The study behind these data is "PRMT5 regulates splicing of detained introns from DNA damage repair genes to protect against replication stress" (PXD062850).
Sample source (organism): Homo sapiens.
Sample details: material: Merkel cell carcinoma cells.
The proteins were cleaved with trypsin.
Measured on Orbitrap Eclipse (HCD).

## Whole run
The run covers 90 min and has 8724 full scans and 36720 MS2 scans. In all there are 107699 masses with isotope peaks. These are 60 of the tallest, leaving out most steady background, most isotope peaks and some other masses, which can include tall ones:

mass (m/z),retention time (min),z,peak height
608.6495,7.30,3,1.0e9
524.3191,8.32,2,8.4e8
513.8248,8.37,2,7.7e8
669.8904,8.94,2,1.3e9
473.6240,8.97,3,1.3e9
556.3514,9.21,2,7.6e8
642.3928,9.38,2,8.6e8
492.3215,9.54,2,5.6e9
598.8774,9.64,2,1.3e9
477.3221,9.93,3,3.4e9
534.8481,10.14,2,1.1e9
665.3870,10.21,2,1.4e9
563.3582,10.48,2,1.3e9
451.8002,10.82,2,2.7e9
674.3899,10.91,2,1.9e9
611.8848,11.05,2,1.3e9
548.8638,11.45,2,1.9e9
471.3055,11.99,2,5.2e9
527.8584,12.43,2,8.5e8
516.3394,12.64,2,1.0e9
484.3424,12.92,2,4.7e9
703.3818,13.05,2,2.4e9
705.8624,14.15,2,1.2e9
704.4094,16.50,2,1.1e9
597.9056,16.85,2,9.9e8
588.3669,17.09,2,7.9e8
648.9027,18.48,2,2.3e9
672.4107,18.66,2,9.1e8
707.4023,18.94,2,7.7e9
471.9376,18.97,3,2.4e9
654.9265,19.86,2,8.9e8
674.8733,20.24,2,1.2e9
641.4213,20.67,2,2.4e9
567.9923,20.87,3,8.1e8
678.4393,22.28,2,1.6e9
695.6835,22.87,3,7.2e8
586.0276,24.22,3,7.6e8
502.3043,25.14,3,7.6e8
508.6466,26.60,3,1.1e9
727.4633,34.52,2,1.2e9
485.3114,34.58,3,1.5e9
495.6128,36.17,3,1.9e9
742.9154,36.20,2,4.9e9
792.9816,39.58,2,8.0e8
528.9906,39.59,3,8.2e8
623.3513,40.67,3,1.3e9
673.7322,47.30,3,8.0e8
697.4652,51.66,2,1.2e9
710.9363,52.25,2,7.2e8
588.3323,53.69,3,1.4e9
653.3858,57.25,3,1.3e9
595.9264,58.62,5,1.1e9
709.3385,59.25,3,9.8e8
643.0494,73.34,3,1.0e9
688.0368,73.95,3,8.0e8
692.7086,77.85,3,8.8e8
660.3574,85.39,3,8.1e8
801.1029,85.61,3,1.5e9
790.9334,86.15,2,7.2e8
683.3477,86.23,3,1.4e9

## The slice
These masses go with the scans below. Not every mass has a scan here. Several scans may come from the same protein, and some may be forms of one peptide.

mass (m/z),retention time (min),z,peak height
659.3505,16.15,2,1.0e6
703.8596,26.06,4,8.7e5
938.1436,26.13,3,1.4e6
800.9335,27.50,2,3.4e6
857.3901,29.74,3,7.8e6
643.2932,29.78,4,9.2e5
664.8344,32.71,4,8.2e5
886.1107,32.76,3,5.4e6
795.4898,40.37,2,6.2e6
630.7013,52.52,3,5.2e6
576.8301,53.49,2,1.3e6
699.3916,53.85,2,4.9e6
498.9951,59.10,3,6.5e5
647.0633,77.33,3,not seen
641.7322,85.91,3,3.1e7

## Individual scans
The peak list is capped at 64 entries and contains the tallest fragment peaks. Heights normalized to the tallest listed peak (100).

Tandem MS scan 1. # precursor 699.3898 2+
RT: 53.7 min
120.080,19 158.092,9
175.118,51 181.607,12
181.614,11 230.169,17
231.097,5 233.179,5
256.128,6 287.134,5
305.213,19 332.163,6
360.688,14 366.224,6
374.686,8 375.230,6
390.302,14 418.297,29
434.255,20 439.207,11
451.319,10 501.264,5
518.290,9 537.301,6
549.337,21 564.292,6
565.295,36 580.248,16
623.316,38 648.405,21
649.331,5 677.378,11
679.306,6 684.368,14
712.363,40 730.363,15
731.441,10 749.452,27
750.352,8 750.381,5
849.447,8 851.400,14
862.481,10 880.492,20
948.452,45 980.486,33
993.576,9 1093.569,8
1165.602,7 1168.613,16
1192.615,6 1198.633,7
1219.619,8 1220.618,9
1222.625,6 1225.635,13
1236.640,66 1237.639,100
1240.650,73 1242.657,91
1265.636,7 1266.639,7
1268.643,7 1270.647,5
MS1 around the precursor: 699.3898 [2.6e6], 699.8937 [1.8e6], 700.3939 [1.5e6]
Leading candidate: [TMTpro]-LMVTMLTER (very strong)
Fragment matches: 175.12 is y1, 518.29 is y4, 649.33 is y5, 750.38 is y6, 849.45 is y7, 980.49 is y8, 418.30 is b1, 549.34 is b2, 648.41 is b3, 749.45 is b4, 880.49 is b5, 993.58 is b6, 158.09 is y1-17, 287.13 is y2-17, 501.26 is y4-17, 731.44 is b4-18, 862.48 is b5-18, 390.30 is a1, 332.16 is internal MVT, 305.21 is tag ion

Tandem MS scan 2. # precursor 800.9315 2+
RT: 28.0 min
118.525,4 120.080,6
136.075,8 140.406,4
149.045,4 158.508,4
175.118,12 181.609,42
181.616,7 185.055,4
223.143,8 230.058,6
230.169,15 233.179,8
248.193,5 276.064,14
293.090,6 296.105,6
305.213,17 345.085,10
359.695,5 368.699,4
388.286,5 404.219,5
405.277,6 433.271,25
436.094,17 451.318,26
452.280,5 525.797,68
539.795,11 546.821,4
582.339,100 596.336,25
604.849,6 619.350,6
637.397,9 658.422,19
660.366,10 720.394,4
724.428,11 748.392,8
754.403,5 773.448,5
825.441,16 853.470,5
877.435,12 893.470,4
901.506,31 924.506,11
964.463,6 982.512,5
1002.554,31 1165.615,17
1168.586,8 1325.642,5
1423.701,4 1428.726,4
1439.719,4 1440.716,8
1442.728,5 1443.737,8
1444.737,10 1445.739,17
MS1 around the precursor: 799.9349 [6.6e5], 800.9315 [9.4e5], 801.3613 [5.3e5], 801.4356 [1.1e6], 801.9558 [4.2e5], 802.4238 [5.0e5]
Leading candidate: [TMTpro]-QWEESWK[TMTpro] (very strong)
Fragment matches: 451.32 is y1, 637.40 is y2, 724.43 is y3, 853.47 is y4, 982.51 is y5, 1168.59 is y6, 433.27 is b1, 619.35 is b2, 748.39 is b3, 877.44 is b4, 964.46 is b5, 405.28 is a1, 720.39 is a3, 305.21 is tag ion

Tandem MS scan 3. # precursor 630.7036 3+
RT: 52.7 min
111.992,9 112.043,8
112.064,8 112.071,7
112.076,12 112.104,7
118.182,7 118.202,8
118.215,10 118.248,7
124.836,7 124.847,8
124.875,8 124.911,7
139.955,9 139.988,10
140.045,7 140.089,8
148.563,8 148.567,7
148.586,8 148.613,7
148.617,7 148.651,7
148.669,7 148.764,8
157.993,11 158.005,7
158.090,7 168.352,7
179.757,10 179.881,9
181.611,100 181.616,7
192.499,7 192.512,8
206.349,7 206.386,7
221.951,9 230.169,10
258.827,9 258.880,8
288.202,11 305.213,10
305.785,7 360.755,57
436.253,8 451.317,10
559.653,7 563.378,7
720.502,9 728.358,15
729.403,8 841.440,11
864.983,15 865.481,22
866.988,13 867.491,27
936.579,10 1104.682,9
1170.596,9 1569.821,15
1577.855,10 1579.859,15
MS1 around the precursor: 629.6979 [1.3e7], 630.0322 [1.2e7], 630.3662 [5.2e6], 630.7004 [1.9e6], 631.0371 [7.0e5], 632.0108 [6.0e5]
Leading candidate: [TMTpro]-MEYILTDIRK[TMTpro] (moderate)
Fragment matches: 451.32 is y1, 720.50 is y3, 360.76 is y3(2+), 936.58 is y5, 436.25 is b1, 728.36 is b3, 841.44 is b4, 1170.60 is b7, 305.21 is tag ion

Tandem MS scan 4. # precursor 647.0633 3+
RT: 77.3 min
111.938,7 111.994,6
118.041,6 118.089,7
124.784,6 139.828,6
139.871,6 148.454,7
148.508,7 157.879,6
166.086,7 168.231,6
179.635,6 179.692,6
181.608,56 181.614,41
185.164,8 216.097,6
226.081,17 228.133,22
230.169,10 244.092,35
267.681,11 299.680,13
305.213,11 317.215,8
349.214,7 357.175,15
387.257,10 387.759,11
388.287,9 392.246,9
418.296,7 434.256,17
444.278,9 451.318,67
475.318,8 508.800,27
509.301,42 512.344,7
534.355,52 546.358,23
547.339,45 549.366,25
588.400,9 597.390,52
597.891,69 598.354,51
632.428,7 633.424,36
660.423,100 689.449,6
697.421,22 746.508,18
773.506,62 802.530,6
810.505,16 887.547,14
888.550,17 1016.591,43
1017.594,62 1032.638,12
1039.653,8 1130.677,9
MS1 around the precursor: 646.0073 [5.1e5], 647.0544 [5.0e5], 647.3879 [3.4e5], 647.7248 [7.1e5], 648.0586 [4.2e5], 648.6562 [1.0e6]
Leading candidate: [TMTpro]-ELIINEILVM[Oxidation]K[TMTpro] (very strong)
Fragment matches: 451.32 is y1, 598.35 is y2, 299.68 is y2(2+), 697.42 is y3, 349.21 is y3(2+), 810.51 is y4, 434.26 is b1, 547.34 is b2, 660.42 is b3, 773.51 is b4, 887.55 is b5, 1016.59 is b6, 534.36 is y2-64, 267.68 is y2-64(2+), 633.42 is y3-64, 317.22 is y3-64(2+), 746.51 is y4-64, 632.43 is a3, 357.18 is internal INE, 305.21 is tag ion

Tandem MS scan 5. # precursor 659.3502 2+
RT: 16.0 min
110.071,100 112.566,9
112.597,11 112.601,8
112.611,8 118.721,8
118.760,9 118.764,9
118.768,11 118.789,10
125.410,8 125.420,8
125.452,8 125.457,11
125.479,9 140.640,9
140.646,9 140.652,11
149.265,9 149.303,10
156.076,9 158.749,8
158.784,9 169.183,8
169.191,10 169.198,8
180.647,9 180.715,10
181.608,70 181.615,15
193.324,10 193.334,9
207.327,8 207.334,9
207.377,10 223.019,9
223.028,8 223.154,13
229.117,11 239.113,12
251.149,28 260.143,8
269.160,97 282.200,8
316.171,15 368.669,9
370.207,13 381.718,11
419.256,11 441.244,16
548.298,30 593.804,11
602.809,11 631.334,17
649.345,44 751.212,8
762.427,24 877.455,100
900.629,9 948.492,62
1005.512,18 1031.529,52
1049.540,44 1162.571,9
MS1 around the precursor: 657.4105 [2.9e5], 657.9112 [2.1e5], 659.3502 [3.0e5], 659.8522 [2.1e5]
Leading candidate: [TMTpro]-NETLDATHL (very strong)
Fragment matches: 269.16 is y2, 370.21 is y3, 441.24 is y4, 419.26 is b1, 548.30 is b2, 649.35 is b3, 762.43 is b4, 877.46 is b5, 948.49 is b6, 1049.54 is b7, 593.80 is b8(2+), 251.15 is y2-18, 631.33 is b3-18, 1031.53 is b7-18, 229.12 is internal LD, 239.11 is internal TH, 110.07 is imm H

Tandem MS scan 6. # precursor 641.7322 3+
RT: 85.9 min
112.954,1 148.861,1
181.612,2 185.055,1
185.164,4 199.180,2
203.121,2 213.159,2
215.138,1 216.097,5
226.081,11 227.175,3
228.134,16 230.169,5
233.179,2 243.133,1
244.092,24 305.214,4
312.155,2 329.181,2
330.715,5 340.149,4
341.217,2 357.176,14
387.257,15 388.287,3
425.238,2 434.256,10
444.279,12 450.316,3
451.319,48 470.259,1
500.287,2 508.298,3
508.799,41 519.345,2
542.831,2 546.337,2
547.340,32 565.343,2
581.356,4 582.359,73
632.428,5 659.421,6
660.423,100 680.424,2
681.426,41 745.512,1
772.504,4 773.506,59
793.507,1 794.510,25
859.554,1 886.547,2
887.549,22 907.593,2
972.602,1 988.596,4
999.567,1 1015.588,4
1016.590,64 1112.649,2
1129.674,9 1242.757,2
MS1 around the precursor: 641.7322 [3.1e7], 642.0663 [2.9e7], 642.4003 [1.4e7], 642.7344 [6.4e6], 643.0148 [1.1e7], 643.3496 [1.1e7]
Compared with scan 4, this peptide measures about 15.99 Da lighter. Shared peaks include that scan's b1, b2, b3, b4, b5, b6 and y1. Moved by the same mass, divided by the ion's charge: that scan's y2 to 582.36, y3 to 681.43, y3(2+) to 341.22, y4 to 794.51.
Leading candidate: [TMTpro]-ELIINEILVMK[TMTpro] (very strong)
Fragment matches: 451.32 is y1, 582.36 is y2, 681.43 is y3, 341.22 is y3(2+), 794.51 is y4, 907.59 is y5, 434.26 is b1, 547.34 is b2, 660.42 is b3, 773.51 is b4, 887.55 is b5, 1016.59 is b6, 1129.67 is b7, 1242.76 is b8, 999.57 is b6-17, 1112.65 is b7-17, 519.35 is a2, 632.43 is a3, 745.51 is a4, 859.55 is a5, 988.60 is a6, 185.16 is internal LV-28, 199.18 is internal LI-28, 213.16 is internal LV, 215.14 is internal EI-28, 216.10 is internal NE-28, 226.08 is internal NE-18, 227.18 is internal LI, 228.13 is internal IN, 243.13 is internal EI, 244.09 is internal NE, 357.18 is internal INE, 470.26 is internal IINE, 305.21 is tag ion

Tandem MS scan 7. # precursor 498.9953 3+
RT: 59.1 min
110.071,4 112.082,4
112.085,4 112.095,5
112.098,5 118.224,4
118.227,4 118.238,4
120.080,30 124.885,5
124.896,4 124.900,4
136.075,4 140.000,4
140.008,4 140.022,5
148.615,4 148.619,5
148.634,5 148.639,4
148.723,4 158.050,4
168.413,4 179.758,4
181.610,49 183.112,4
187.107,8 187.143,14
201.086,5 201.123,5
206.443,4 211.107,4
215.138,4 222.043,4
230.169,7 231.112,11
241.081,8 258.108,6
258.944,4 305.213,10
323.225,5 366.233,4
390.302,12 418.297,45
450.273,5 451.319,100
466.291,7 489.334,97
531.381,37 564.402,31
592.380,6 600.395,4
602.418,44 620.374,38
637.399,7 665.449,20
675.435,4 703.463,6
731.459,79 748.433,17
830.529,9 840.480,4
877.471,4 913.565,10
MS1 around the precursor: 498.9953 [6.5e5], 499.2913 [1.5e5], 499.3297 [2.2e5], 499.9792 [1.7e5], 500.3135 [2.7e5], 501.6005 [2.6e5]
Leading candidate: [TMTpro]-LLAEVTLK[TMTpro] (very strong)
Fragment matches: 451.32 is y1, 564.40 is y2, 665.45 is y3, 418.30 is b1, 531.38 is b2, 602.42 is b3, 731.46 is b4, 830.53 is b5, 913.57 is b6-18, 390.30 is a1, 703.46 is a4, 183.11 is internal VT-18, 187.14 is internal TL-28, 201.09 is internal AE, 201.12 is internal VT, 215.14 is internal TL, 305.21 is tag ion

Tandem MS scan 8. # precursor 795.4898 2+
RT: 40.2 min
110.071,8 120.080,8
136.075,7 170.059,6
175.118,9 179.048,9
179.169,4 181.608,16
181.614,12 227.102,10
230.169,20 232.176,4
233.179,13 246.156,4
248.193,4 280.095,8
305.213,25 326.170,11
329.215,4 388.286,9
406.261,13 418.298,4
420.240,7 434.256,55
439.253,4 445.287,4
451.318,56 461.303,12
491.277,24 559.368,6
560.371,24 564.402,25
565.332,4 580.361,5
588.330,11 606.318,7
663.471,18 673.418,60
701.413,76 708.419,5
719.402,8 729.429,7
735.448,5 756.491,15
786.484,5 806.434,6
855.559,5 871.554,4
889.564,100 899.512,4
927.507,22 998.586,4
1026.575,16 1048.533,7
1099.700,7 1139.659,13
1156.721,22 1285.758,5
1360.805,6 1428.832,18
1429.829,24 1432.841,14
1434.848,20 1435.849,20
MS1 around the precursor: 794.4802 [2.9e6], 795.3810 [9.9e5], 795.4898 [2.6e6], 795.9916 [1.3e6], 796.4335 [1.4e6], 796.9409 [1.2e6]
Leading candidate: [TMTpro]-EGPIPEVLK[TMTpro] (very strong)
Fragment matches: 451.32 is y1, 564.40 is y2, 663.47 is y3, 889.56 is y5, 445.29 is y5(2+), 1099.70 is y7, 1156.72 is y8, 434.26 is b1, 491.28 is b2, 588.33 is b3, 701.41 is b4, 927.51 is b6, 1026.58 is b7, 1139.66 is b8, 871.55 is y5-18, 406.26 is a1, 673.42 is a4, 899.51 is a6, 998.59 is a7, 786.48 is p-18(2+), 227.10 is internal PE, 326.17 is internal PEV, 439.25 is internal IPEV, 305.21 is tag ion

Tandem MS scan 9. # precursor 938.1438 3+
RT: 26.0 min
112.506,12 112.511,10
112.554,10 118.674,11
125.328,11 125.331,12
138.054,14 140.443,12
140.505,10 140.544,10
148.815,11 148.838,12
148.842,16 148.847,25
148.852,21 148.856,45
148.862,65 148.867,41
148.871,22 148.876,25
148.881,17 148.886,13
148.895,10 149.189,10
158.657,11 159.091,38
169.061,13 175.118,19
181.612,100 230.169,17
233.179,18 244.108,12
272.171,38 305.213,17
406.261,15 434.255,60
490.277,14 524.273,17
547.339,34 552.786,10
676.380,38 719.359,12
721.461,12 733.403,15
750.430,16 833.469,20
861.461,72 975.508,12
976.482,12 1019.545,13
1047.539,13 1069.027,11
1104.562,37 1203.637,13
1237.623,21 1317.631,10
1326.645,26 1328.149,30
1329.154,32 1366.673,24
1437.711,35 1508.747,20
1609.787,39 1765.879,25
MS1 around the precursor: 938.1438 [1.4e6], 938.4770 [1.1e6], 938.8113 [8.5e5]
Leading candidate: [TMTpro]-EIEGQWGVTAAEEEEENK[TMTpro]R (very strong)
Fragment matches: 175.12 is y1, 721.46 is y3, 490.28 is y5(2+), 1237.62 is y7, 1366.67 is y8, 1437.71 is y9, 719.36 is y9(2+), 1508.75 is y10, 1609.79 is y11, 1765.88 is y13, 976.48 is y14(2+), 1069.03 is y16(2+), 434.26 is b1, 547.34 is b2, 676.38 is b3, 733.40 is b4, 861.46 is b5, 1047.54 is b6, 1104.56 is b7, 1203.64 is b8, 833.47 is y4-17, 406.26 is a1, 1019.55 is a6, 244.11 is internal WG, 159.09 is imm W, 305.21 is tag ion

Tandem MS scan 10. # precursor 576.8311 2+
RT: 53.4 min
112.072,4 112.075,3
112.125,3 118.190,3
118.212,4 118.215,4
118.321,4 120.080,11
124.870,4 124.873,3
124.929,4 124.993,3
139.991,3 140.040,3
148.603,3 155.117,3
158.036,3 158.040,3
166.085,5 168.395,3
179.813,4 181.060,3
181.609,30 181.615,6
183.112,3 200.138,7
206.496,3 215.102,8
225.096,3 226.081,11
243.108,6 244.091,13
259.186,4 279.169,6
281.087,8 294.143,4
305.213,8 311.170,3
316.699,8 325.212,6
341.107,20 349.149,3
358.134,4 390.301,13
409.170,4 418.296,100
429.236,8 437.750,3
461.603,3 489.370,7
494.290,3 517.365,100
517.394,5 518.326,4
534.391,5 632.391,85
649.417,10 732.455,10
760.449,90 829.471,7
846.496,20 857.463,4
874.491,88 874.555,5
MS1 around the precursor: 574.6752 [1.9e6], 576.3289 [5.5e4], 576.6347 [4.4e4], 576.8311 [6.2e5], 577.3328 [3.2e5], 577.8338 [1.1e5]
Leading candidate: [TMTpro]-LVDQNIF (very strong)
Fragment matches: 166.09 is y1, 279.17 is y2, 418.30 is b1, 517.37 is b2, 632.39 is b3, 760.45 is b4, 874.49 is b5, 857.46 is b5-17, 390.30 is a1, 489.37 is a2, 732.46 is a4, 846.50 is a5, 215.10 is internal VD, 243.11 is internal QN, 244.09 is internal DQ, 358.13 is internal DQN, 120.08 is imm F, 305.21 is tag ion

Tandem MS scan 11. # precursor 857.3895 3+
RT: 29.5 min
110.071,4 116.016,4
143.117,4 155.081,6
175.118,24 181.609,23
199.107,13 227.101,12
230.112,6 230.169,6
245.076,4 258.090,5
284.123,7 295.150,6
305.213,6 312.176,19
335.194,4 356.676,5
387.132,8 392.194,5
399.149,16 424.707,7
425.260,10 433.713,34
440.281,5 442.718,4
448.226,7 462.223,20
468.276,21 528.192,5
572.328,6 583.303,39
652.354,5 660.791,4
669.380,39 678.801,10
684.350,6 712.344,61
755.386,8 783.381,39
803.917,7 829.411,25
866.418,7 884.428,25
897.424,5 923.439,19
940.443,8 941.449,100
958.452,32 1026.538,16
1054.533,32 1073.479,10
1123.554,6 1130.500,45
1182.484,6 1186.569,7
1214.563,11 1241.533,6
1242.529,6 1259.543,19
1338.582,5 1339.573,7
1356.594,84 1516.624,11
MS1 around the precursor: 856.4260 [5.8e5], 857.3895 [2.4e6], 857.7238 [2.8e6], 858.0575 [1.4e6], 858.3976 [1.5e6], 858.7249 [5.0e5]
Leading candidate: [TMTpro]-YDEATGLC[Carbamidomethyl]PEGDEC[Carbamidomethyl]PFLHR (very strong)
Fragment matches: 175.12 is y1, 312.18 is y2, 425.26 is y3, 572.33 is y4, 669.38 is y5, 335.19 is y5(2+), 829.41 is y6, 958.45 is y7, 1073.48 is y8, 1130.50 is y9, 1259.54 is y10, 1356.59 is y11, 678.80 is y11(2+), 1516.62 is y12, 468.28 is b1, 583.30 is b2, 712.34 is b3, 783.38 is b4, 884.43 is b5, 941.45 is b6, 1054.53 is b7, 1214.56 is b8, 295.15 is y2-17, 652.35 is y5-17, 940.44 is y7-18, 1241.53 is y10-18, 1338.58 is y11-18, 1339.57 is y11-17, 866.42 is b5-18, 923.44 is b6-18, 440.28 is a1, 684.35 is a3, 755.39 is a4, 1026.54 is a7, 1186.57 is a8, 199.11 is internal PE-28, 227.10 is internal PE, 230.11 is internal ATG, 245.08 is internal DE, 258.09 is internal C[Carbamidomethyl]P, 284.12 is internal PEG, 387.13 is internal C[Carbamidomethyl]PE, 399.15 is internal PEGD, 528.19 is internal PEGDE, 110.07 is imm H, 305.21 is tag ion, 1242.53 is y10-18 isotope

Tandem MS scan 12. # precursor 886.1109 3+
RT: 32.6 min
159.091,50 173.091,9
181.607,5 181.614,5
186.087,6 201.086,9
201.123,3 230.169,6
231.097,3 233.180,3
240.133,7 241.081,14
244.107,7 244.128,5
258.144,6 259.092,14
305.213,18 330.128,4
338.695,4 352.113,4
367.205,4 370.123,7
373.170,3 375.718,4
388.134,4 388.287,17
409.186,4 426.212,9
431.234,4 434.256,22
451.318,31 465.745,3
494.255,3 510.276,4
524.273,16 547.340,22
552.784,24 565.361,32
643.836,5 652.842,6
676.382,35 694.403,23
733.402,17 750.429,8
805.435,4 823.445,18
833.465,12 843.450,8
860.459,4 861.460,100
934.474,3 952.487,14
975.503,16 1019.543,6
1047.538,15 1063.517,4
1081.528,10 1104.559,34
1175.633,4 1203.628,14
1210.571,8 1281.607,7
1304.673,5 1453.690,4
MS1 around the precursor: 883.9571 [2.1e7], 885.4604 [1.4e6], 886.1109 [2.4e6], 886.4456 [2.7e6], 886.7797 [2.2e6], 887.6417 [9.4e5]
Relative to scan 9, this peptide measures about 156.10 Da lighter. Shared peaks include that scan's b1, b2, b3, b4, b5, b6, b7 and b8. Moved by the same mass: scan 9's y3 to 565.36 (y2 here), y7 to 1081.53 (y6 here), y8 to 1210.57 (y7 here), y9 to 1281.61 (y8 here), y11 to 1453.69 (y10 here).
Leading candidate: [TMTpro]-EIEGQWGVTAAEEEEENK[TMTpro] (very strong)
Fragment matches: 451.32 is y1, 565.36 is y2, 694.40 is y3, 823.45 is y4, 952.49 is y5, 1081.53 is y6, 1210.57 is y7, 1281.61 is y8, 1453.69 is y10, 434.26 is b1, 547.34 is b2, 676.38 is b3, 733.40 is b4, 861.46 is b5, 1047.54 is b6, 1104.56 is b7, 1203.63 is b8, 1304.67 is b9, 805.44 is y4-18, 934.47 is y5-18, 1063.52 is y6-18, 843.45 is b5-18, 833.47 is a5, 1019.54 is a6, 1175.63 is a8, 173.09 is internal TA, 186.09 is internal GQ, 201.09 is internal AE, 201.12 is internal VT, 231.10 is internal EE-28, 240.13 is internal GVT-18, 241.08 is internal EE-18, 244.11 is internal WG, 244.13 is internal TAA, 258.14 is internal GVT, 259.09 is internal EE, 330.13 is internal AEE, 370.12 is internal EEE-18, 373.17 is internal TAAE, 388.13 is internal EEE, 159.09 is imm W, 305.21 is tag ion

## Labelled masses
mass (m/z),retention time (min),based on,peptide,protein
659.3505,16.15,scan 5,[TMTpro]-NETLDATHL,FARSA
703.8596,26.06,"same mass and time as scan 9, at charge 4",[TMTpro]-EIEGQWGVTAAEEEEENK[TMTpro]R,TUBGCP3
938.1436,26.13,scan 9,[TMTpro]-EIEGQWGVTAAEEEEENK[TMTpro]R,TUBGCP3
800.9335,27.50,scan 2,[TMTpro]-QWEESWK[TMTpro],UNK
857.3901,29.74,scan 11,[TMTpro]-YDEATGLC[Carbamidomethyl]PEGDEC[Carbamidomethyl]PFLHR,UNK
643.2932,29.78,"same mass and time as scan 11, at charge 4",[TMTpro]-YDEATGLC[Carbamidomethyl]PEGDEC[Carbamidomethyl]PFLHR,UNK
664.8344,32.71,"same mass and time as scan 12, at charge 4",[TMTpro]-EIEGQWGVTAAEEEEENK[TMTpro],TUBGCP3
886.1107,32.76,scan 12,[TMTpro]-EIEGQWGVTAAEEEEENK[TMTpro],TUBGCP3
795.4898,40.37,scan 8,[TMTpro]-EGPIPEVLK[TMTpro],CTSD
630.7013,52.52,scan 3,[TMTpro]-MEYILTDIRK[TMTpro] (uncertain),"TUBGCP3, if the peptide is right"
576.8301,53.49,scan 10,[TMTpro]-LVDQNIF,CTSD
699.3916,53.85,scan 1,[TMTpro]-LMVTMLTER,PPFIA3
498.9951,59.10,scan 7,[TMTpro]-LLAEVTLK[TMTpro],FARSA
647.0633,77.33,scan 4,[TMTpro]-ELIINEILVM[Oxidation]K[TMTpro],PAK2
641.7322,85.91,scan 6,[TMTpro]-ELIINEILVMK[TMTpro],PAK2

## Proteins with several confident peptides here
- Scans 2 and 11: 2 peptides of RING finger protein unkempt homolog (UNK, Q9C0B0). These scans cover residues 93-111 and 663-669 of its 810 residues.
- Scans 5 and 7: 2 peptides of Phenylalanine--tRNA ligase alpha subunit (FARSA, Q9Y285). These scans cover residues 164-171 and 359-367 of its 508 residues.
- Scans 8 and 10: 2 peptides of Cathepsin D (CTSD, P07339). These scans cover residues 64-72 and 223-229 of its 412 residues.
- Scans 9 and 12: 2 peptides of Gamma-tubulin complex component 3 (TUBGCP3, Q96CW5). These scans cover residues 814-832 of its 907 residues. Scan 3 may belong here too.